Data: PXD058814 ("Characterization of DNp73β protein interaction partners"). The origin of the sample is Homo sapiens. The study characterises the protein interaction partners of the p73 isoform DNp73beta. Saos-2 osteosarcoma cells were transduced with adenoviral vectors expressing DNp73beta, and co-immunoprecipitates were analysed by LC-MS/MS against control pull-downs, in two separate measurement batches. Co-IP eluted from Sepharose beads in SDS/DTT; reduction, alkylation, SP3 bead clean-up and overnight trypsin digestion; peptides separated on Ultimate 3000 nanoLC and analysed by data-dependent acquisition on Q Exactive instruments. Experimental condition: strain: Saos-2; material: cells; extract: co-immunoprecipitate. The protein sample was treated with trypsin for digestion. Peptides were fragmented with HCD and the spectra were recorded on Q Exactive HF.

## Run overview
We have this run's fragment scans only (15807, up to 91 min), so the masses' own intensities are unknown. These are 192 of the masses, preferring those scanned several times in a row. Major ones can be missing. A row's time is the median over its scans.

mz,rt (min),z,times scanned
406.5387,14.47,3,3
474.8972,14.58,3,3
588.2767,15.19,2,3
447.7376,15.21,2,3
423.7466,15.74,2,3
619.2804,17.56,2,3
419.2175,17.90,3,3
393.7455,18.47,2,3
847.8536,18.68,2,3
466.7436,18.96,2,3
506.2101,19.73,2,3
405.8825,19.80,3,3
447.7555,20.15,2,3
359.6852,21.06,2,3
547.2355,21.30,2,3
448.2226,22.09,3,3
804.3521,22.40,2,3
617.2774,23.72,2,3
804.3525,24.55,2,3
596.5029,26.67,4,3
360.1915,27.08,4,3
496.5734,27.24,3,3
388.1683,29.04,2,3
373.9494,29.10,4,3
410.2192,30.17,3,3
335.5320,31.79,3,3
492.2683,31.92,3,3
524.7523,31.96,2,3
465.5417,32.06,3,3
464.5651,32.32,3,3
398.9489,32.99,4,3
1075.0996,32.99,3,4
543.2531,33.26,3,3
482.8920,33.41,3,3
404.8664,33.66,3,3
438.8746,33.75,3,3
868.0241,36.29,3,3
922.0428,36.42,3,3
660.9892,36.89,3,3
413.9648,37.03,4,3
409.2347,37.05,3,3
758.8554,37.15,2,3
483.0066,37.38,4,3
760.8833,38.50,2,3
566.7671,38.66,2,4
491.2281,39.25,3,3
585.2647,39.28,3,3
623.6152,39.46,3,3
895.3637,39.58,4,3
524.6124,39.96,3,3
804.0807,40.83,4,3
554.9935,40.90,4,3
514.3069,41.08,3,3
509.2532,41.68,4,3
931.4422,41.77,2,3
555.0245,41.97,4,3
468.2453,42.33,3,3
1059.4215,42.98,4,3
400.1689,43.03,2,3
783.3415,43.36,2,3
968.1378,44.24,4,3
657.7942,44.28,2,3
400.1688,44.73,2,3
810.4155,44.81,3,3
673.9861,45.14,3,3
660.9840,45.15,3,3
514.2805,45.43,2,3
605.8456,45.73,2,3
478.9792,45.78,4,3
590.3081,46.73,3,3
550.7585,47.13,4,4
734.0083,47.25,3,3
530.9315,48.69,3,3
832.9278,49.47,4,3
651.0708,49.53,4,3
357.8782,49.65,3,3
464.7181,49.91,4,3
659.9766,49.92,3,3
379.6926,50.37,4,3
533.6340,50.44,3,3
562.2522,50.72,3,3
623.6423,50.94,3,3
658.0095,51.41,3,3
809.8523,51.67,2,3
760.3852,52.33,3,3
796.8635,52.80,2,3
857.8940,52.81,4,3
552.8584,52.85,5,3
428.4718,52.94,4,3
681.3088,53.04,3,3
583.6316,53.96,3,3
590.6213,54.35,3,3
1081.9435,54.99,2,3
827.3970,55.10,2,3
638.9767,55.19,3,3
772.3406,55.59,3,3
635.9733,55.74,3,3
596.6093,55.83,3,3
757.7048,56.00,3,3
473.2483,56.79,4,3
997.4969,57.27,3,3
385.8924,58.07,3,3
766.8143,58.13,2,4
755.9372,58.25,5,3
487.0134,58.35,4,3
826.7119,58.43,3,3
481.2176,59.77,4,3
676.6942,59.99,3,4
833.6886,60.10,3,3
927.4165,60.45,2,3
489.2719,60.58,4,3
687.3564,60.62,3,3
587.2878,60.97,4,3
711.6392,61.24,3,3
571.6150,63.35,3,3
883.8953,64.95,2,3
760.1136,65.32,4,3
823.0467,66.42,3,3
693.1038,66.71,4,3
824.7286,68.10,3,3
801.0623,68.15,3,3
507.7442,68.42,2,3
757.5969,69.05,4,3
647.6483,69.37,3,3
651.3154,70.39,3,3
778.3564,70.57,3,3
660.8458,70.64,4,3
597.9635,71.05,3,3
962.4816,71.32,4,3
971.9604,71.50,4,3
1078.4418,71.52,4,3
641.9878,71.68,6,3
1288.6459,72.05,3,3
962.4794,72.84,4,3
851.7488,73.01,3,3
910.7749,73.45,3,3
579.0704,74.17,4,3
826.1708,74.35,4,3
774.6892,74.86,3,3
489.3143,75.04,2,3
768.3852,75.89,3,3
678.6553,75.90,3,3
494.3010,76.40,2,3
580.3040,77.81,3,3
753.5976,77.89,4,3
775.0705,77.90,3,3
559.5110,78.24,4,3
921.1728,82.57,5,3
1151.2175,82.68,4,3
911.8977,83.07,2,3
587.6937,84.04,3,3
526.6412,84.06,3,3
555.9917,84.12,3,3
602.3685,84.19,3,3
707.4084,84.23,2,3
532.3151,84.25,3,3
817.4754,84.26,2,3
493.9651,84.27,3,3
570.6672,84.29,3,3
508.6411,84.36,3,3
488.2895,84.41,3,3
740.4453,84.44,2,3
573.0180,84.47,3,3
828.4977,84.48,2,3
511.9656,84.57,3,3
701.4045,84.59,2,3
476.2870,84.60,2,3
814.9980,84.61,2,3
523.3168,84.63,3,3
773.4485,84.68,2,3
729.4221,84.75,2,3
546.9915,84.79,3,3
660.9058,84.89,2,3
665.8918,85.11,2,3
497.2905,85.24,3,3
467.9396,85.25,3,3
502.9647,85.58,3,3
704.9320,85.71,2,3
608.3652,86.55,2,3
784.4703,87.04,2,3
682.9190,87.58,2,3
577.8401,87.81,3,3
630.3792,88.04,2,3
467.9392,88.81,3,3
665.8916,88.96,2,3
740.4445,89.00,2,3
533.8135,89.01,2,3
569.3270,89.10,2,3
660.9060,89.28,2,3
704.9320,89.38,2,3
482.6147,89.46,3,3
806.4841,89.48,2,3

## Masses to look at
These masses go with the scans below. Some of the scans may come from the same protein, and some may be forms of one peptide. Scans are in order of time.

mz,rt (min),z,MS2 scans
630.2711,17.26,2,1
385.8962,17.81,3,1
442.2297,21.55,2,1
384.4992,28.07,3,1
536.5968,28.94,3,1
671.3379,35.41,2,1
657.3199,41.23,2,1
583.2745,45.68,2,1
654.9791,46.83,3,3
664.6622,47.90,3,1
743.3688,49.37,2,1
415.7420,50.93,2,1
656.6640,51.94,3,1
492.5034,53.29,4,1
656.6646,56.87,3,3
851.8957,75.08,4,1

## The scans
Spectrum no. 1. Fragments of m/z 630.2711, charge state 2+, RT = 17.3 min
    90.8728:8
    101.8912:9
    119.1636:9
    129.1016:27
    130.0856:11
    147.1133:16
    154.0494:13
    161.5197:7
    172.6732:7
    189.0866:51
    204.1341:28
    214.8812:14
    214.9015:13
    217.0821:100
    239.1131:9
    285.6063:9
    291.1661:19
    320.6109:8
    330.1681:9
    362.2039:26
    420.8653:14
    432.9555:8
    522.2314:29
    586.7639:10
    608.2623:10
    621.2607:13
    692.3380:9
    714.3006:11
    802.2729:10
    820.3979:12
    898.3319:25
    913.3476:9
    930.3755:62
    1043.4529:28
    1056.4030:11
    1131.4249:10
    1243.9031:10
Putative peptide: SEISENTDASGK, carrying a sodium ion in place of a proton (+21.982 Da) at an undetermined site
Confidence: fairly confident
Labelled peaks:
    90.8728:8 ?
    101.8912:9 ?
    119.1636:9 ?
    129.1016:27 y1-H2O
    130.0856:11 y1-NH3
    147.1133:16 y1
    154.0494:13 ?
    161.5197:7 ?
    172.6732:7 ?
    189.0866:51 a2
    204.1341:28 y2
    214.8812:14 ?
    214.9015:13 ?
    217.0821:100 b2
    239.1131:9 ?
    285.6063:9 ?
    291.1661:19 y3
    320.6109:8 ?
    330.1681:9 b3
    362.2039:26 y4
    420.8653:14 ?
    432.9555:8 ?
    522.2314:29 y10^2+
    586.7639:10 y11^2+
    608.2623:10 ?
    621.2607:13 precursor-H2O^2+
    692.3380:9 ?
    714.3006:11 y7
    802.2729:10 ?
    820.3979:12 ?
    898.3319:25 b8
    913.3476:9 y9-NH3
    930.3755:62 y9
    1043.4529:28 y10
    1056.4030:11 b10
    1131.4249:10 ?
    1243.9031:10 ?

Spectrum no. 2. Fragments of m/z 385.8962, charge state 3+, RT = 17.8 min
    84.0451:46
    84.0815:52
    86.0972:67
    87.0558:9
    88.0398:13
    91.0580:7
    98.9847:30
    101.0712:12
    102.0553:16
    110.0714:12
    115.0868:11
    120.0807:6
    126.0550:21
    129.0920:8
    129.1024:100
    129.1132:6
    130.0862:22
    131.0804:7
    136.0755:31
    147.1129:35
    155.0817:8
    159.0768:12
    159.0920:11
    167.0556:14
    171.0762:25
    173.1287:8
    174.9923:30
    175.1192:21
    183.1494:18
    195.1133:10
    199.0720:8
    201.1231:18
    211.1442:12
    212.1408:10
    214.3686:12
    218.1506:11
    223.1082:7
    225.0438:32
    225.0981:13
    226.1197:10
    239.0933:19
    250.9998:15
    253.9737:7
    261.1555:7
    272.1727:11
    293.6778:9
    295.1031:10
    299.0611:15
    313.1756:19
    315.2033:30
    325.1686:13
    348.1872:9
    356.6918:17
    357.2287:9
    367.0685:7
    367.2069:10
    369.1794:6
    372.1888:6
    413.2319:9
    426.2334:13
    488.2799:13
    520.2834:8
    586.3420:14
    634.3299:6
Putative peptide: ISKLPEVQNK
Confidence: confident
Labelled peaks:
    84.0451:46 E-H2O immonium
    84.0815:52 K-NH3 immonium
    86.0972:67 L/I immonium
    87.0558:9 N immonium
    88.0398:13 ?
    91.0580:7 ?
    98.9847:30 ?
    101.0712:12 Q immonium
    102.0553:16 E immonium
    110.0714:12 ?
    115.0868:11 ?
    120.0807:6 ?
    126.0550:21 ?
    129.0920:8 ?
    129.1024:100 y1-H2O
    129.1132:6 ?
    130.0862:22 y1-NH3
    131.0804:7 y2^2+
    136.0755:31 ?
    147.1129:35 y1
    155.0817:8 ?
    159.0768:12 ?
    159.0920:11 ?
    167.0556:14 ?
    171.0762:25 ?
    173.1287:8 a2
    174.9923:30 ?
    175.1192:21 ?
    183.1494:18 ?
    195.1133:10 y3^2+
    199.0720:8 ?
    201.1231:18 b2
    211.1442:12 ?
    212.1408:10 ?
    214.3686:12 ?
    218.1506:11 ?
    223.1082:7 ?
    225.0438:32 ?
    225.0981:13 ?
    226.1197:10 ?
    239.0933:19 ?
    250.9998:15 ?
    253.9737:7 ?
    261.1555:7 y2
    272.1727:11 ?
    293.6778:9 ?
    295.1031:10 ?
    299.0611:15 ?
    313.1756:19 ?
    315.2033:30 ?
    325.1686:13 ?
    348.1872:9 ?
    356.6918:17 ?
    357.2287:9 ?
    367.0685:7 ?
    367.2069:10 ?
    369.1794:6 ?
    372.1888:6 y3-NH3
    413.2319:9 ?
    426.2334:13 ?
    488.2799:13 y4
    520.2834:8 ?
    586.3420:14 ?
    634.3299:6 ?

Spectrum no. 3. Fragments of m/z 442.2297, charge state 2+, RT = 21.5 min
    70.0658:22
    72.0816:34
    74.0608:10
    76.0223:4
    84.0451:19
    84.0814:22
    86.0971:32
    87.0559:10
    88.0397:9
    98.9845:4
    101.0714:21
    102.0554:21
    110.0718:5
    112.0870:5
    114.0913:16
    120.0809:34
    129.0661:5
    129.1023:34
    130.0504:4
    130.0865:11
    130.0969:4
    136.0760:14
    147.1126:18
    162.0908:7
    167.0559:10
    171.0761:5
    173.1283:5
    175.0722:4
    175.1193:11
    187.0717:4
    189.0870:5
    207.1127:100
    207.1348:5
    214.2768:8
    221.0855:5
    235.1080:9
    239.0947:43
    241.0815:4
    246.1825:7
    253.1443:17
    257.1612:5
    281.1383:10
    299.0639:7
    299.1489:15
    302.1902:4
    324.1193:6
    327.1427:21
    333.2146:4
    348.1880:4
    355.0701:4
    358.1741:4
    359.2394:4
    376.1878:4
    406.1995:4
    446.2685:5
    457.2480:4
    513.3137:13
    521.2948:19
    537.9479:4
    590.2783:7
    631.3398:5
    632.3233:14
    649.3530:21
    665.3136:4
Putative peptide: SFQSTSVK
Confidence: confident
Labelled peaks:
    70.0658:22 ?
    72.0816:34 V immonium
    74.0608:10 T immonium
    76.0223:4 ?
    84.0451:19 Q-NH3 immonium
    84.0814:22 K-NH3 immonium
    86.0971:32 ?
    87.0559:10 ?
    88.0397:9 ?
    98.9845:4 ?
    101.0714:21 Q immonium
    102.0554:21 ?
    110.0718:5 ?
    112.0870:5 ?
    114.0913:16 ?
    120.0809:34 F immonium
    129.0661:5 ?
    129.1023:34 y1-H2O
    130.0504:4 ?
    130.0865:11 y1-NH3
    130.0969:4 ?
    136.0760:14 ?
    147.1126:18 y1
    162.0908:7 ?
    167.0559:10 ?
    171.0761:5 ?
    173.1283:5 ?
    175.0722:4 ?
    175.1193:11 ?
    187.0717:4 ?
    189.0870:5 ?
    207.1127:100 a2
    207.1348:5 ?
    214.2768:8 ?
    221.0855:5 ?
    235.1080:9 b2
    239.0947:43 ?
    241.0815:4 ?
    246.1825:7 y2
    253.1443:17 ?
    257.1612:5 ?
    281.1383:10 ?
    299.0639:7 ?
    299.1489:15 ?
    302.1902:4 ?
    324.1193:6 ?
    327.1427:21 ?
    333.2146:4 y3
    348.1880:4 ?
    355.0701:4 ?
    358.1741:4 ?
    359.2394:4 ?
    376.1878:4 ?
    406.1995:4 ?
    446.2685:5 ?
    457.2480:4 ?
    513.3137:13 ?
    521.2948:19 y5
    537.9479:4 ?
    590.2783:7 ?
    631.3398:5 y6-H2O
    632.3233:14 y6-NH3
    649.3530:21 y6
    665.3136:4 ?

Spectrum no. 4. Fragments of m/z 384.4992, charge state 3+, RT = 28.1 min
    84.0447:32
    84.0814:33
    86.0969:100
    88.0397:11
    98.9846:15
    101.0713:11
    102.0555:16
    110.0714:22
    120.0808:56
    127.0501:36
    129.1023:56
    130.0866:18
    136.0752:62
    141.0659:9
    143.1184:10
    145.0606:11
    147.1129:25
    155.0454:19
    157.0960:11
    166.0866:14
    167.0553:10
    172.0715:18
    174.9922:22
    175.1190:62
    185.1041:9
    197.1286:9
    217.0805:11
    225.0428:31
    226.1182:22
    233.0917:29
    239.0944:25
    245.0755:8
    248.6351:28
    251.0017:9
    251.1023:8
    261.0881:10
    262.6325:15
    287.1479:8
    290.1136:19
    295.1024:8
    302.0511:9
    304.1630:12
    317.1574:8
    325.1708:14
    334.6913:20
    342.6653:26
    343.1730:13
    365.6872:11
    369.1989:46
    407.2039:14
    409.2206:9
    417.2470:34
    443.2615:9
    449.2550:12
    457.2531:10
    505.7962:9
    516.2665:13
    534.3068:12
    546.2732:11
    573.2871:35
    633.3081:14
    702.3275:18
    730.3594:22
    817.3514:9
Putative peptide: GNYDEGFGHR
Confidence: confident
Labelled peaks:
    84.0447:32 E-H2O immonium
    84.0814:33 ?
    86.0969:100 ?
    88.0397:11 D immonium
    98.9846:15 ?
    101.0713:11 ?
    102.0555:16 E immonium
    110.0714:22 H immonium
    120.0808:56 F immonium
    127.0501:36 ?
    129.1023:56 ?
    130.0866:18 ?
    136.0752:62 Y immonium
    141.0659:9 ?
    143.1184:10 ?
    145.0606:11 ?
    147.1129:25 ?
    155.0454:19 b2-NH3
    157.0960:11 ?
    166.0866:14 ?
    167.0553:10 ?
    172.0715:18 b2
    174.9922:22 ?
    175.1190:62 y1
    185.1041:9 y3^2+
    197.1286:9 ?
    217.0805:11 ?
    225.0428:31 ?
    226.1182:22 ?
    233.0917:29 ?
    239.0944:25 ?
    245.0755:8 ?
    248.6351:28 ?
    251.0017:9 ?
    251.1023:8 ?
    261.0881:10 ?
    262.6325:15 ?
    287.1479:8 y5^2+
    290.1136:19 ?
    295.1024:8 ?
    302.0511:9 ?
    304.1630:12 ?
    317.1574:8 ?
    325.1708:14 ?
    334.6913:20 ?
    342.6653:26 y6-H2O^2+
    343.1730:13 ?
    365.6872:11 ?
    369.1989:46 y3
    407.2039:14 ?
    409.2206:9 ?
    417.2470:34 ?
    443.2615:9 ?
    449.2550:12 ?
    457.2531:10 ?
    505.7962:9 ?
    516.2665:13 y4
    534.3068:12 ?
    546.2732:11 ?
    573.2871:35 y5
    633.3081:14 ?
    702.3275:18 y6
    730.3594:22 ?
    817.3514:9 y7

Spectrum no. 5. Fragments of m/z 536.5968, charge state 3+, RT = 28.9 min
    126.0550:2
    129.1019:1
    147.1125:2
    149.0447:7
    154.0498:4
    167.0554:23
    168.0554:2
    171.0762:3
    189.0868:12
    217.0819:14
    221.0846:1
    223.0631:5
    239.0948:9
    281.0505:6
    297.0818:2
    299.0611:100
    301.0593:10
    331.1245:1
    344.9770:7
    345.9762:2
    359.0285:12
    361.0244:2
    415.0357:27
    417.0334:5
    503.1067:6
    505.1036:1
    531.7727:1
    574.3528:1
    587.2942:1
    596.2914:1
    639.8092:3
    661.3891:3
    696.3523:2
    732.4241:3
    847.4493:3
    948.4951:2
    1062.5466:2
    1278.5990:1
Against scan 1, this peptide measures about 348.24 Da heavier. Shared peaks include that scan's b2 and y1. Shifted by that mass, divided by the ion's charge: that scan's y7 to 1062.5466 (y10 here), y9 to 1278.5990 (y12 here), y10^2+ to 696.3523 (y13^2+ here).
Putative peptide: SEISENTDASGKIEK
Confidence: confident
Labelled peaks:
    126.0550:2 ?
    129.1019:1 y1-H2O
    147.1125:2 y1
    149.0447:7 ?
    154.0498:4 ?
    167.0554:23 ?
    168.0554:2 ?
    171.0762:3 ?
    189.0868:12 a2
    217.0819:14 b2
    221.0846:1 ?
    223.0631:5 ?
    239.0948:9 ?
    281.0505:6 ?
    297.0818:2 ?
    299.0611:100 ?
    301.0593:10 ?
    331.1245:1 ?
    344.9770:7 ?
    345.9762:2 ?
    359.0285:12 ?
    361.0244:2 ?
    415.0357:27 ?
    417.0334:5 ?
    503.1067:6 ?
    505.1036:1 ?
    531.7727:1 y10^2+
    574.3528:1 y5
    587.2942:1 y11-H2O^2+
    596.2914:1 y11^2+
    639.8092:3 y12^2+
    661.3891:3 y6
    696.3523:2 y13^2+
    732.4241:3 y7
    847.4493:3 y8
    948.4951:2 y9
    1062.5466:2 y10
    1278.5990:1 y12

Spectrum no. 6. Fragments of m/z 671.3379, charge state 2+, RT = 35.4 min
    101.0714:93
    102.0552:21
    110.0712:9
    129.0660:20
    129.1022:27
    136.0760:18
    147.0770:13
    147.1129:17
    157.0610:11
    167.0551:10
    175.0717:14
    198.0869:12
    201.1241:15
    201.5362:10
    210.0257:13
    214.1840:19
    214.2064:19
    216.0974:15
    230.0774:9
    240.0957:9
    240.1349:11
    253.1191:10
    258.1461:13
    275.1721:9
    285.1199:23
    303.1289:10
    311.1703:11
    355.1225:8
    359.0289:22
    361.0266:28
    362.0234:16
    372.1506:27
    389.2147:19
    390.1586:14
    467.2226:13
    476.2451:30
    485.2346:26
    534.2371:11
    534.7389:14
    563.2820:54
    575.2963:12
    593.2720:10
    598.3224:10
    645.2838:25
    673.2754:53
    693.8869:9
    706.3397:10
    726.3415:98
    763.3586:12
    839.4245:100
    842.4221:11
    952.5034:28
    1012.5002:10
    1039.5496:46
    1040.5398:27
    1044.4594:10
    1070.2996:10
Putative peptide: NTSSDSLTKFNK
Confidence: tentative
Labelled peaks:
    101.0714:93 ?
    102.0552:21 ?
    110.0712:9 ?
    129.0660:20 ?
    129.1022:27 y1-H2O
    136.0760:18 ?
    147.0770:13 ?
    147.1129:17 y1
    157.0610:11 ?
    167.0551:10 ?
    175.0717:14 ?
    198.0869:12 b2-H2O
    201.1241:15 ?
    201.5362:10 ?
    210.0257:13 ?
    214.1840:19 ?
    214.2064:19 ?
    216.0974:15 b2
    230.0774:9 ?
    240.0957:9 ?
    240.1349:11 ?
    253.1191:10 ?
    258.1461:13 ?
    275.1721:9 ?
    285.1199:23 b3-H2O
    303.1289:10 b3
    311.1703:11 ?
    355.1225:8 ?
    359.0289:22 ?
    361.0266:28 ?
    362.0234:16 ?
    372.1506:27 b4-H2O
    389.2147:19 ?
    390.1586:14 b4
    467.2226:13 ?
    476.2451:30 ?
    485.2346:26 ?
    534.2371:11 ?
    534.7389:14 ?
    563.2820:54 ?
    575.2963:12 ?
    593.2720:10 ?
    598.3224:10 ?
    645.2838:25 ?
    673.2754:53 ?
    693.8869:9 ?
    706.3397:10 ?
    726.3415:98 ?
    763.3586:12 ?
    839.4245:100 ?
    842.4221:11 ?
    952.5034:28 y8
    1012.5002:10 ?
    1039.5496:46 y9
    1040.5398:27 ?
    1044.4594:10 ?
    1070.2996:10 ?

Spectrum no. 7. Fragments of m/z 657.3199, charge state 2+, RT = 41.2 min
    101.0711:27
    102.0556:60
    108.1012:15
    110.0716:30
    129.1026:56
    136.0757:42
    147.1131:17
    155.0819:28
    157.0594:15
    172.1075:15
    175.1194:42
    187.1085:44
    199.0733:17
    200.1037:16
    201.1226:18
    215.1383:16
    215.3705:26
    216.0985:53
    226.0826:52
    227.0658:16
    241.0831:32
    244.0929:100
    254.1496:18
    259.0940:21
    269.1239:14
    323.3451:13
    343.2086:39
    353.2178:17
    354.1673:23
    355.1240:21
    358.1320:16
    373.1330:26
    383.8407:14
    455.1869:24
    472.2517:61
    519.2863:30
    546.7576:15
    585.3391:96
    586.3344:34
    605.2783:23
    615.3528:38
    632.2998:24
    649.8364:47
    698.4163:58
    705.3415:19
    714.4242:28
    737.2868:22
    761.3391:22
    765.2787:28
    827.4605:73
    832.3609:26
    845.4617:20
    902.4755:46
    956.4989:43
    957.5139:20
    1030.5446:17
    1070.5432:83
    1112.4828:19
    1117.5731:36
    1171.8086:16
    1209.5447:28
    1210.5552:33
Putative peptide: NENEEILERPA
Confidence: confident
Labelled peaks:
    101.0711:27 ?
    102.0556:60 E immonium
    108.1012:15 ?
    110.0716:30 ?
    129.1026:56 ?
    136.0757:42 ?
    147.1131:17 ?
    155.0819:28 ?
    157.0594:15 ?
    172.1075:15 ?
    175.1194:42 ?
    187.1085:44 y2
    199.0733:17 ?
    200.1037:16 ?
    201.1226:18 ?
    215.1383:16 ?
    215.3705:26 ?
    216.0985:53 a2
    226.0826:52 b2-H2O
    227.0658:16 b2-NH3
    241.0831:32 ?
    244.0929:100 b2
    254.1496:18 ?
    259.0940:21 ?
    269.1239:14 ?
    323.3451:13 ?
    343.2086:39 y3
    353.2178:17 ?
    354.1673:23 ?
    355.1240:21 int(ENE-H2O)
    358.1320:16 b3
    373.1330:26 int(ENE)
    383.8407:14 ?
    455.1869:24 ?
    472.2517:61 y4
    519.2863:30 ?
    546.7576:15 ?
    585.3391:96 y5
    586.3344:34 ?
    605.2783:23 ?
    615.3528:38 ?
    632.2998:24 ?
    649.8364:47 ?
    698.4163:58 y6
    705.3415:19 ?
    714.4242:28 ?
    737.2868:22 ?
    761.3391:22 ?
    765.2787:28 ?
    827.4605:73 y7
    832.3609:26 ?
    845.4617:20 ?
    902.4755:46 ?
    956.4989:43 y8
    957.5139:20 ?
    1030.5446:17 ?
    1070.5432:83 y9
    1112.4828:19 ?
    1117.5731:36 ?
    1171.8086:16 ?
    1209.5447:28 ?
    1210.5552:33 ?

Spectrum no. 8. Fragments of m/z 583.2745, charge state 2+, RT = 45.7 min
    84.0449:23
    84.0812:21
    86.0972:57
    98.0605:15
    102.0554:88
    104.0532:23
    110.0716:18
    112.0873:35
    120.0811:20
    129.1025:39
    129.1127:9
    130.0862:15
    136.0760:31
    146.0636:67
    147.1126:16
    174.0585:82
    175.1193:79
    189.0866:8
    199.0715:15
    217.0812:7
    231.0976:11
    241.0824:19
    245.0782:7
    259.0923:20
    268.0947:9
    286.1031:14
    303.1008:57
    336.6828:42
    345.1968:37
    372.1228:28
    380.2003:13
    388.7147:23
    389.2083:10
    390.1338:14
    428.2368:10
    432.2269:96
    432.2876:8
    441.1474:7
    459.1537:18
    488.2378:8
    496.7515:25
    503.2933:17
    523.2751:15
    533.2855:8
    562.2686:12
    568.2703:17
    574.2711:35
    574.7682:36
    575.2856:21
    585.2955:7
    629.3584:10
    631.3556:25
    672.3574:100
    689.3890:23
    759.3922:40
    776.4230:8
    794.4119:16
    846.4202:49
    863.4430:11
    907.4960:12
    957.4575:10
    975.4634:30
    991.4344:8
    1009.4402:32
Putative peptide: (ac)-MESSPFNRR
Confidence: confident
Labelled peaks:
    84.0449:23 E-H2O immonium
    84.0812:21 ?
    86.0972:57 ?
    98.0605:15 ?
    102.0554:88 E immonium
    104.0532:23 M immonium
    110.0716:18 ?
    112.0873:35 R-NH3 immonium
    120.0811:20 F immonium
    129.1025:39 ?
    129.1127:9 R immonium
    130.0862:15 ?
    136.0760:31 ?
    146.0636:67 a1
    147.1126:16 ?
    174.0585:82 b1
    175.1193:79 y1
    189.0866:8 int(ES-CO)
    199.0715:15 int(ES-H2O)
    217.0812:7 int(ES)
    231.0976:11 ?
    241.0824:19 ?
    245.0782:7 ?
    259.0923:20 ?
    268.0947:9 ?
    286.1031:14 ?
    303.1008:57 b2
    336.6828:42 y5-NH3^2+
    345.1968:37 y5^2+
    372.1228:28 b3-H2O
    380.2003:13 y6-NH3^2+
    388.7147:23 y6^2+
    389.2083:10 ?
    390.1338:14 b3
    428.2368:10 y3-NH3
    432.2269:96 y7^2+
    432.2876:8 ?
    441.1474:7 ?
    459.1537:18 b4-H2O
    488.2378:8 y8-NH3^2+
    496.7515:25 y8^2+
    503.2933:17 ?
    523.2751:15 ?
    533.2855:8 ?
    562.2686:12 ?
    568.2703:17 ?
    574.2711:35 precursor-H2O^2+
    574.7682:36 precursor-NH3^2+
    575.2856:21 ?
    585.2955:7 ?
    629.3584:10 ?
    631.3556:25 ?
    672.3574:100 y5-NH3
    689.3890:23 y5
    759.3922:40 y6-NH3
    776.4230:8 y6
    794.4119:16 ?
    846.4202:49 y7-NH3
    863.4430:11 y7
    907.4960:12 ?
    957.4575:10 ?
    975.4634:30 y8-NH3
    991.4344:8 b8
    1009.4402:32 ?

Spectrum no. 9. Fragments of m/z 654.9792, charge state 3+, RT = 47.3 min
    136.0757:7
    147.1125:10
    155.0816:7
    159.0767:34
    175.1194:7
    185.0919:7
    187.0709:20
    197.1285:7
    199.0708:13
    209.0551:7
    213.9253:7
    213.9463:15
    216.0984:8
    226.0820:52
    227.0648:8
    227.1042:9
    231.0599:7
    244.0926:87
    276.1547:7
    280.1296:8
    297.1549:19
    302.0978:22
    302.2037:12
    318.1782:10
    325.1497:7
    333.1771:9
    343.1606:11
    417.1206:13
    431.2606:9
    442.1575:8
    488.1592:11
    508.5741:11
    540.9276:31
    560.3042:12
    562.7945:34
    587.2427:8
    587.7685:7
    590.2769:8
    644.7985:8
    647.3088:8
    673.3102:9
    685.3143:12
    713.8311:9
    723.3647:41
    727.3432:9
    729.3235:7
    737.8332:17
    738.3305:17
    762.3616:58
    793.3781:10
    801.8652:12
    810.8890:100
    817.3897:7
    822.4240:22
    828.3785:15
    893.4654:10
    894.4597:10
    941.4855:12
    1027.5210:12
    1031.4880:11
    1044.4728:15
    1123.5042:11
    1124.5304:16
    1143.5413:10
Putative peptide: ENVPPGPEVCITHQEGEK
Confidence: confident
Labelled peaks:
    136.0757:7 ?
    147.1125:10 y1
    155.0816:7 int(PG)
    159.0767:34 int(EG-CO)
    175.1194:7 ?
    185.0919:7 ?
    187.0709:20 int(EG)
    197.1285:7 int(VP)
    199.0708:13 ?
    209.0551:7 ?
    213.9253:7 ?
    213.9463:15 ?
    216.0984:8 a2
    226.0820:52 b2-H2O
    227.0648:8 b2-NH3
    227.1042:9 int(PE)
    231.0599:7 ?
    244.0926:87 b2
    276.1547:7 y2
    280.1296:8 ?
    297.1549:19 ?
    302.0978:22 ?
    302.2037:12 ?
    318.1782:10 ?
    325.1497:7 b3-H2O
    333.1771:9 y3
    343.1606:11 b3
    417.1206:13 ?
    431.2606:9 ?
    442.1575:8 ?
    488.1592:11 ?
    508.5741:11 ?
    540.9276:31 y15^3+
    560.3042:12 ?
    562.7945:34 ?
    587.2427:8 ?
    587.7685:7 ?
    590.2769:8 y5
    644.7985:8 ?
    647.3088:8 ?
    673.3102:9 ?
    685.3143:12 y12^2+
    713.8311:9 y13^2+
    723.3647:41 ?
    727.3432:9 y6
    729.3235:7 ?
    737.8332:17 ?
    738.3305:17 ?
    762.3616:58 y14^2+
    793.3781:10 ?
    801.8652:12 ?
    810.8890:100 y15^2+
    817.3897:7 ?
    822.4240:22 ?
    828.3785:15 y7
    893.4654:10 ?
    894.4597:10 ?
    941.4855:12 ?
    1027.5210:12 ?
    1031.4880:11 ?
    1044.4728:15 y9
    1123.5042:11 ?
    1124.5304:16 ?
    1143.5413:10 y10

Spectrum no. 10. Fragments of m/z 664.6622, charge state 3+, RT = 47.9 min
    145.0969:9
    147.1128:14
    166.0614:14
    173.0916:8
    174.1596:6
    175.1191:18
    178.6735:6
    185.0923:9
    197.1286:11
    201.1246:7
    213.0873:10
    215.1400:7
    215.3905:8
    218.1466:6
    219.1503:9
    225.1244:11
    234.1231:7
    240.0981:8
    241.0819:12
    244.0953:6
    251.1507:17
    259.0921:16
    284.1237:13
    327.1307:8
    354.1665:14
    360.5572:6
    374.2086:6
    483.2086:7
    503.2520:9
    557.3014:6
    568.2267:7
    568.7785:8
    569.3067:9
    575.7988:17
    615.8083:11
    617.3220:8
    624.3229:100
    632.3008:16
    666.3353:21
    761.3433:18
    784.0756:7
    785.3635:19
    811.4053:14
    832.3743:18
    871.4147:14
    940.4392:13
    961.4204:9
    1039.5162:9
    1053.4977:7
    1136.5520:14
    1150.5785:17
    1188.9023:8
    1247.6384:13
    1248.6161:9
Putative peptide: ATEQSLDPPIEEEHQLR
Confidence: fairly confident
Labelled peaks:
    145.0969:9 a2
    147.1128:14 ?
    166.0614:14 ?
    173.0916:8 b2
    174.1596:6 ?
    175.1191:18 y1
    178.6735:6 ?
    185.0923:9 ?
    197.1286:11 ?
    201.1246:7 ?
    213.0873:10 ?
    215.1400:7 ?
    215.3905:8 ?
    218.1466:6 ?
    219.1503:9 ?
    225.1244:11 ?
    234.1231:7 ?
    240.0981:8 ?
    241.0819:12 ?
    244.0953:6 ?
    251.1507:17 ?
    259.0921:16 ?
    284.1237:13 b3-H2O
    327.1307:8 ?
    354.1665:14 ?
    360.5572:6 ?
    374.2086:6 ?
    483.2086:7 ?
    503.2520:9 ?
    557.3014:6 ?
    568.2267:7 ?
    568.7785:8 ?
    569.3067:9 ?
    575.7988:17 y9^2+
    615.8083:11 y10-NH3^2+
    617.3220:8 ?
    624.3229:100 y10^2+
    632.3008:16 ?
    666.3353:21 ?
    761.3433:18 ?
    784.0756:7 ?
    785.3635:19 ?
    811.4053:14 y6
    832.3743:18 ?
    871.4147:14 ?
    940.4392:13 y7
    961.4204:9 ?
    1039.5162:9 ?
    1053.4977:7 ?
    1136.5520:14 ?
    1150.5785:17 y9
    1188.9023:8 ?
    1247.6384:13 y10
    1248.6161:9 ?

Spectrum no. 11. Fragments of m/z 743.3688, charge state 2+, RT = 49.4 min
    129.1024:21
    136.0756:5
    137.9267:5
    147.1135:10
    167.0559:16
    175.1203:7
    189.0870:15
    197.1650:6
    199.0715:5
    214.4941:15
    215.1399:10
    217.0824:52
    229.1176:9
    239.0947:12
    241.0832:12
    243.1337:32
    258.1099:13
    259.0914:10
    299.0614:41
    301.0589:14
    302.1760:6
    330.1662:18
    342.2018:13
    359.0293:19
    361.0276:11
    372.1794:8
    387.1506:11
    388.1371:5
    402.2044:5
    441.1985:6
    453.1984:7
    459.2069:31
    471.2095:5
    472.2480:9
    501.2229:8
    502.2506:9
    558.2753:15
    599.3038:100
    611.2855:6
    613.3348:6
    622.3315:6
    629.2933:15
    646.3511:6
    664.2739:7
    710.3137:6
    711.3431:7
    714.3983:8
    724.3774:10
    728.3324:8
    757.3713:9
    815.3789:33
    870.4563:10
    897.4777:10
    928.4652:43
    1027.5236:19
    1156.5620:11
Putative peptide: SEIEVISEPPEEK
Confidence: confident
Labelled peaks:
    129.1024:21 y1-H2O
    136.0756:5 ?
    137.9267:5 ?
    147.1135:10 y1
    167.0559:16 ?
    175.1203:7 ?
    189.0870:15 a2
    197.1650:6 ?
    199.0715:5 b2-H2O
    214.4941:15 ?
    215.1399:10 int(EI-CO)
    217.0824:52 b2
    229.1176:9 int(EV)
    239.0947:12 ?
    241.0832:12 int(EE-H2O)
    243.1337:32 int(EI)
    258.1099:13 ?
    259.0914:10 int(EE)
    299.0614:41 ?
    301.0589:14 ?
    302.1760:6 a3
    330.1662:18 b3
    342.2018:13 int(IEV)
    359.0293:19 ?
    361.0276:11 ?
    372.1794:8 int(EIE)
    387.1506:11 ?
    388.1371:5 ?
    402.2044:5 ?
    441.1985:6 b4-H2O
    453.1984:7 int(EPPE)
    459.2069:31 b4
    471.2095:5 ?
    472.2480:9 ?
    501.2229:8 ?
    502.2506:9 y4
    558.2753:15 b5
    599.3038:100 y5
    611.2855:6 ?
    613.3348:6 ?
    622.3315:6 ?
    629.2933:15 ?
    646.3511:6 ?
    664.2739:7 ?
    710.3137:6 ?
    711.3431:7 ?
    714.3983:8 ?
    724.3774:10 ?
    728.3324:8 y6
    757.3713:9 ?
    815.3789:33 y7
    870.4563:10 ?
    897.4777:10 ?
    928.4652:43 y8
    1027.5236:19 y9
    1156.5620:11 y10

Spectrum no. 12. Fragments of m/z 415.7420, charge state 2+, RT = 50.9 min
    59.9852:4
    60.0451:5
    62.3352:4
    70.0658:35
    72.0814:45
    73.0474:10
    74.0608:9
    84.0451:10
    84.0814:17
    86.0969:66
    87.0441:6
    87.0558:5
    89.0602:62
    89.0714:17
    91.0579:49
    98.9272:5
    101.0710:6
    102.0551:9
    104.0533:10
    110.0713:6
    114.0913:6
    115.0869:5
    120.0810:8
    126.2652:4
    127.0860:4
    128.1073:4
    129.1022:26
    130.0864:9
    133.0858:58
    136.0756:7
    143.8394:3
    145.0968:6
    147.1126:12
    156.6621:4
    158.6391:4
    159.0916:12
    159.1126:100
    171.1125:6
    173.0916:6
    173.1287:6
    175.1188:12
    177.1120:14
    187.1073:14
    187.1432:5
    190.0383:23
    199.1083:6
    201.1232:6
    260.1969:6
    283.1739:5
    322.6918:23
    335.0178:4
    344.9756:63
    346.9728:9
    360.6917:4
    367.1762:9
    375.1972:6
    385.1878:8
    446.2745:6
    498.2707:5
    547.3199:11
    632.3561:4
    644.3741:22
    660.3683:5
Putative peptide: SVPTWLK
Confidence: confident
Labelled peaks:
    59.9852:4 ?
    60.0451:5 a1
    62.3352:4 ?
    70.0658:35 P immonium
    72.0814:45 V immonium
    73.0474:10 ?
    74.0608:9 T immonium
    84.0451:10 ?
    84.0814:17 K-NH3 immonium
    86.0969:66 L/I immonium
    87.0441:6 ?
    87.0558:5 ?
    89.0602:62 ?
    89.0714:17 ?
    91.0579:49 ?
    98.9272:5 ?
    101.0710:6 ?
    102.0551:9 ?
    104.0533:10 ?
    110.0713:6 ?
    114.0913:6 ?
    115.0869:5 ?
    120.0810:8 ?
    126.2652:4 ?
    127.0860:4 ?
    128.1073:4 ?
    129.1022:26 y1-H2O
    130.0864:9 y1-NH3
    133.0858:58 ?
    136.0756:7 ?
    143.8394:3 ?
    145.0968:6 ?
    147.1126:12 y1
    156.6621:4 ?
    158.6391:4 ?
    159.0916:12 W immonium
    159.1126:100 a2
    171.1125:6 ?
    173.0916:6 ?
    173.1287:6 ?
    175.1188:12 ?
    177.1120:14 ?
    187.1073:14 b2
    187.1432:5 ?
    190.0383:23 ?
    199.1083:6 ?
    201.1232:6 ?
    260.1969:6 y2
    283.1739:5 ?
    322.6918:23 y5^2+
    335.0178:4 ?
    344.9756:63 ?
    346.9728:9 ?
    360.6917:4 ?
    367.1762:9 int(PTW-H2O)
    375.1972:6 ?
    385.1878:8 int(PTW)
    446.2745:6 y3
    498.2707:5 int(PTWL)
    547.3199:11 y4
    632.3561:4 ?
    644.3741:22 y5
    660.3683:5 ?

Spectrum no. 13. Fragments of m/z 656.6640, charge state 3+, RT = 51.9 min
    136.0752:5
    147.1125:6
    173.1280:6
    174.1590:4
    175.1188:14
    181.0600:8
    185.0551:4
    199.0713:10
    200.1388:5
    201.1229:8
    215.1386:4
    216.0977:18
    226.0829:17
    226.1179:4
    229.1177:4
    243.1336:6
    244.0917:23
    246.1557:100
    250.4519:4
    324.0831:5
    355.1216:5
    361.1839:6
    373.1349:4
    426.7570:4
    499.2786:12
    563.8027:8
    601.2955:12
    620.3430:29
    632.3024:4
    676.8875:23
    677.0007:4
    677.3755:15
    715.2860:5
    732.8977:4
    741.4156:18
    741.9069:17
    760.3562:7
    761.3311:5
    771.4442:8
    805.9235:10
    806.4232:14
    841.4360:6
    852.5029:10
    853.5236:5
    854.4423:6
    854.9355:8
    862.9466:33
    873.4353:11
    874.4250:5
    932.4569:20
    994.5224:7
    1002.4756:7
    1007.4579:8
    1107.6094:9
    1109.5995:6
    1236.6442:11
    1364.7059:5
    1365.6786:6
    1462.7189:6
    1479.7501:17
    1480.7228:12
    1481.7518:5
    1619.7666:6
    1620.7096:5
Putative peptide: NENEEILERPAQLAN(deam)AR
Confidence: confident
Labelled peaks:
    136.0752:5 ?
    147.1125:6 ?
    173.1280:6 ?
    174.1590:4 ?
    175.1188:14 y1
    181.0600:8 ?
    185.0551:4 ?
    199.0713:10 ?
    200.1388:5 ?
    201.1229:8 ?
    215.1386:4 int(EI-CO)
    216.0977:18 a2
    226.0829:17 b2-H2O
    226.1179:4 ?
    229.1177:4 ?
    243.1336:6 int(EI)
    244.0917:23 b2
    246.1557:100 y2
    250.4519:4 ?
    324.0831:5 ?
    355.1216:5 int(ENE-H2O)
    361.1839:6 y3
    373.1349:4 int(ENE)
    426.7570:4 ?
    499.2786:12 y9^2+
    563.8027:8 y10^2+
    601.2955:12 ?
    620.3430:29 y11^2+
    632.3024:4 ?
    676.8875:23 y12^2+
    677.0007:4 ?
    677.3755:15 ?
    715.2860:5 ?
    732.8977:4 y13-NH3^2+
    741.4156:18 y13^2+
    741.9069:17 ?
    760.3562:7 ?
    761.3311:5 ?
    771.4442:8 ?
    805.9235:10 y14^2+
    806.4232:14 y14^2+ 13C
    841.4360:6 y8
    852.5029:10 ?
    853.5236:5 ?
    854.4423:6 y15-NH3^2+
    854.9355:8 ?
    862.9466:33 y15^2+
    873.4353:11 ?
    874.4250:5 ?
    932.4569:20 ?
    994.5224:7 ?
    1002.4756:7 ?
    1007.4579:8 ?
    1107.6094:9 ?
    1109.5995:6 ?
    1236.6442:11 ?
    1364.7059:5 ?
    1365.6786:6 ?
    1462.7189:6 ?
    1479.7501:17 ?
    1480.7228:12 ?
    1481.7518:5 ?
    1619.7666:6 ?
    1620.7096:5 ?

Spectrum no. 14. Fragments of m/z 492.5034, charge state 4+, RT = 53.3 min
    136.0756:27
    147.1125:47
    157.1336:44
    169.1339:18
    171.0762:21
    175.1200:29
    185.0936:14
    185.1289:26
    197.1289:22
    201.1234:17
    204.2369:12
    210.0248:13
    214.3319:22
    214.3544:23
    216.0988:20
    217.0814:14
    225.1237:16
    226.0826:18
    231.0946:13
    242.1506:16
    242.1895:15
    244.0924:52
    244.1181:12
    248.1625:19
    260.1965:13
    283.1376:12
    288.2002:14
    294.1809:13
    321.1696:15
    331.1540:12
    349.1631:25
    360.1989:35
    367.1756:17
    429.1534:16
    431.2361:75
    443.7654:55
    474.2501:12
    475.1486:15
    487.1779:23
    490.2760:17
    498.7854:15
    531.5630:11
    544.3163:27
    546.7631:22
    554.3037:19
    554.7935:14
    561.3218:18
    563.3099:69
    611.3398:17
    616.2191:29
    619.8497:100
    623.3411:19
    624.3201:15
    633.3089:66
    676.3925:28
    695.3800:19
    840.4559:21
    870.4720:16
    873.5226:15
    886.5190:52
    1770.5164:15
Compared with scan 13, this peptide measures about 0.99 Da lighter. Recurring here: that scan's b2 and y1. Moved by the same mass, divided by the ion's charge: that scan's y3 to 360.1989, y9^2+ to 498.7854, y10^2+ to 563.3099, y11^2+ to 619.8497, y12^2+ to 676.3925.
Putative peptide: NENEEILERPAQLANAR
Confidence: confident
Labelled peaks:
    136.0756:27 ?
    147.1125:47 ?
    157.1336:44 int(LA-CO)
    169.1339:18 ?
    171.0762:21 ?
    175.1200:29 y1
    185.0936:14 ?
    185.1289:26 int(LA)
    197.1289:22 ?
    201.1234:17 ?
    204.2369:12 ?
    210.0248:13 ?
    214.3319:22 ?
    214.3544:23 ?
    216.0988:20 a2
    217.0814:14 ?
    225.1237:16 ?
    226.0826:18 b2-H2O
    231.0946:13 ?
    242.1506:16 int(QL)
    242.1895:15 ?
    244.0924:52 b2
    244.1181:12 ?
    248.1625:19 ?
    260.1965:13 ?
    283.1376:12 ?
    288.2002:14 ?
    294.1809:13 ?
    321.1696:15 ?
    331.1540:12 ?
    349.1631:25 ?
    360.1989:35 y3
    367.1756:17 ?
    429.1534:16 ?
    431.2361:75 y4
    443.7654:55 ?
    474.2501:12 ?
    475.1486:15 ?
    487.1779:23 b4
    490.2760:17 y9-NH3^2+
    498.7854:15 y9^2+
    531.5630:11 ?
    544.3163:27 y5
    546.7631:22 ?
    554.3037:19 y10-H2O^2+
    554.7935:14 y10-NH3^2+
    561.3218:18 ?
    563.3099:69 y10^2+
    611.3398:17 y11-NH3^2+
    616.2191:29 b5
    619.8497:100 y11^2+
    623.3411:19 ?
    624.3201:15 ?
    633.3089:66 ?
    676.3925:28 y12^2+
    695.3800:19 ?
    840.4559:21 ?
    870.4720:16 ?
    873.5226:15 ?
    886.5190:52 ?
    1770.5164:15 ?

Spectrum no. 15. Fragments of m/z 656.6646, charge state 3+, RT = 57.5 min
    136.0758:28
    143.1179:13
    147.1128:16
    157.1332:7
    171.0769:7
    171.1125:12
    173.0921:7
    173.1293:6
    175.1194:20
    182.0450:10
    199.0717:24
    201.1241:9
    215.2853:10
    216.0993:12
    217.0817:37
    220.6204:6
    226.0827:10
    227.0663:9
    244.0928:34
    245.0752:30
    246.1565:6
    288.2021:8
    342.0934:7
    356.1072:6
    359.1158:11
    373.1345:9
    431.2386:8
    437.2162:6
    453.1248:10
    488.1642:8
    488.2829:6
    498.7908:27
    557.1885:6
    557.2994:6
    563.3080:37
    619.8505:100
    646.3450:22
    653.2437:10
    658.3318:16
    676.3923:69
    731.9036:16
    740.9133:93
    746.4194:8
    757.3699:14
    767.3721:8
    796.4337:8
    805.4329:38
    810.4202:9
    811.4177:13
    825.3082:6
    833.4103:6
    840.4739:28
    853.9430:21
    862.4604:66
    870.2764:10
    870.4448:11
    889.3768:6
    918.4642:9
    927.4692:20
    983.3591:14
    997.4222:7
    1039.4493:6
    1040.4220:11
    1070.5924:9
Against scan 14, this peptide measures about 0.99 Da heavier. The peaks in common include scan 14's y1, y4, y9^2+, y10^2+, y11^2+ and y12^2+. Moved by the same mass: scan 14's b2 to 245.0752, b4 to 488.1642.
Putative peptide: N(deam)ENEEILERPAQLANAR
Confidence: leaning
Lower-ranked matches: NEN(deam)EEILERPAQLANAR - doubtful
These differ only in where the modification sits.
Labelled peaks (first sequence):
    136.0758:28 ?
    143.1179:13 ?
    147.1128:16 ?
    157.1332:7 ?
    171.0769:7 ?
    171.1125:12 ?
    173.0921:7 ?
    173.1293:6 ?
    175.1194:20 y1
    182.0450:10 ?
    199.0717:24 ?
    201.1241:9 ?
    215.2853:10 ?
    216.0993:12 int(EN-CO)
    217.0817:37 a2
    220.6204:6 ?
    226.0827:10 int(EN-H2O)
    227.0663:9 b2-H2O
    244.0928:34 int(EN)
    245.0752:30 b2
    246.1565:6 y2
    288.2021:8 ?
    342.0934:7 b3-NH3
    356.1072:6 ?
    359.1158:11 b3
    373.1345:9 int(ENE)
    431.2386:8 y4
    437.2162:6 ?
    453.1248:10 ?
    488.1642:8 b4
    488.2829:6 ?
    498.7908:27 y9^2+
    557.1885:6 ?
    557.2994:6 ?
    563.3080:37 y10^2+
    619.8505:100 y11^2+
    646.3450:22 ?
    653.2437:10 ?
    658.3318:16 ?
    676.3923:69 y12^2+
    731.9036:16 y13-H2O^2+
    740.9133:93 y13^2+
    746.4194:8 ?
    757.3699:14 ?
    767.3721:8 ?
    796.4337:8 y14-H2O^2+
    805.4329:38 y14^2+
    810.4202:9 ?
    811.4177:13 ?
    825.3082:6 ?
    833.4103:6 ?
    840.4739:28 y8
    853.9430:21 y15-NH3^2+
    862.4604:66 y15^2+
    870.2764:10 ?
    870.4448:11 ?
    889.3768:6 ?
    918.4642:9 y16-NH3^2+
    927.4692:20 ?
    983.3591:14 ?
    997.4222:7 ?
    1039.4493:6 ?
    1040.4220:11 ?
    1070.5924:9 ?

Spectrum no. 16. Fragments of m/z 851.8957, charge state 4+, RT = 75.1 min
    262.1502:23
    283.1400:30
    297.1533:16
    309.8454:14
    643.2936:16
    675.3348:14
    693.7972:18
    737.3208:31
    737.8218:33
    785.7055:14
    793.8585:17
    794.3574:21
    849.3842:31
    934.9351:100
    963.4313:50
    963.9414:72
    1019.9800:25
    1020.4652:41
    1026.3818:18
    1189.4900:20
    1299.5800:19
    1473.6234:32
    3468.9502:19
Putative peptide: ISENSYSLDDLEIGPGQLSSSTFDSEKNESR
Confidence: fairly confident
Labelled peaks:
    262.1502:23 y2
    283.1400:30 int(PGQ)
    297.1533:16 ?
    309.8454:14 ?
    643.2936:16 ?
    675.3348:14 ?
    693.7972:18 y12^2+
    737.3208:31 y13^2+
    737.8218:33 y13^2+ 13C
    785.7055:14 ?
    793.8585:17 y14^2+
    794.3574:21 y14^2+ 13C
    849.3842:31 y15-NH3^2+
    934.9351:100 y17^2+
    963.4313:50 y18^2+
    963.9414:72 y18^2+ 13C
    1019.9800:25 y19^2+
    1020.4652:41 ?
    1026.3818:18 ?
    1189.4900:20 ?
    1299.5800:19 y11
    1473.6234:32 y13
    3468.9502:19 ?

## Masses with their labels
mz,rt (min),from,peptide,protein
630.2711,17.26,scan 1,SEISENTDASGK + a sodium ion in place of a proton (+21.982 Da) (site open),LIMA1
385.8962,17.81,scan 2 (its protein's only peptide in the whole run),ISKLPEVQNK,WDFY3 (rests on one peptide)
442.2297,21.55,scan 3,SFQSTSVK,LIMA1
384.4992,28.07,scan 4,GNYDEGFGHR,LIMA1
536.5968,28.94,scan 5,SEISENTDASGKIEK,LIMA1
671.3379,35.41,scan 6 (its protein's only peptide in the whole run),NTSSDSLTKFNK (only a guess),"SETDB2, if the peptide is right (rests on one peptide)"
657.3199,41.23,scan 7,NENEEILERPA,LIMA1
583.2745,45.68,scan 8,(ac)-MESSPFNRR,LIMA1
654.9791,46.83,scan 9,ENVPPGPEVCITHQEGEK,LIMA1
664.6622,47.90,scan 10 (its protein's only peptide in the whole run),ATEQSLDPPIEEEHQLR,CENPF (rests on one peptide)
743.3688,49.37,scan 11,SEIEVISEPPEEK,SRGAP2
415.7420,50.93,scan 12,SVPTWLK,RPS13
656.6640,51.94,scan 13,NENEEILERPAQLAN(deam)AR,LIMA1
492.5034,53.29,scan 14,NENEEILERPAQLANAR,LIMA1
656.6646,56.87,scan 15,N(deam)ENEEILERPAQLANAR (site uncertain),LIMA1
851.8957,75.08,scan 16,ISENSYSLDDLEIGPGQLSSSTFDSEKNESR,LIMA1

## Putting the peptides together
- Scans 1, 3, 4, 5, 7, 8, 9, 13, 14, 15 and 16: 9 peptides of LIM domain and actin-binding protein 1 (LIMA1, Q9UHB6). These scans cover residues 1-9, 175-189, 224-254, 307-324, 450-459, 469-485 and 596-603 of its 759 residues.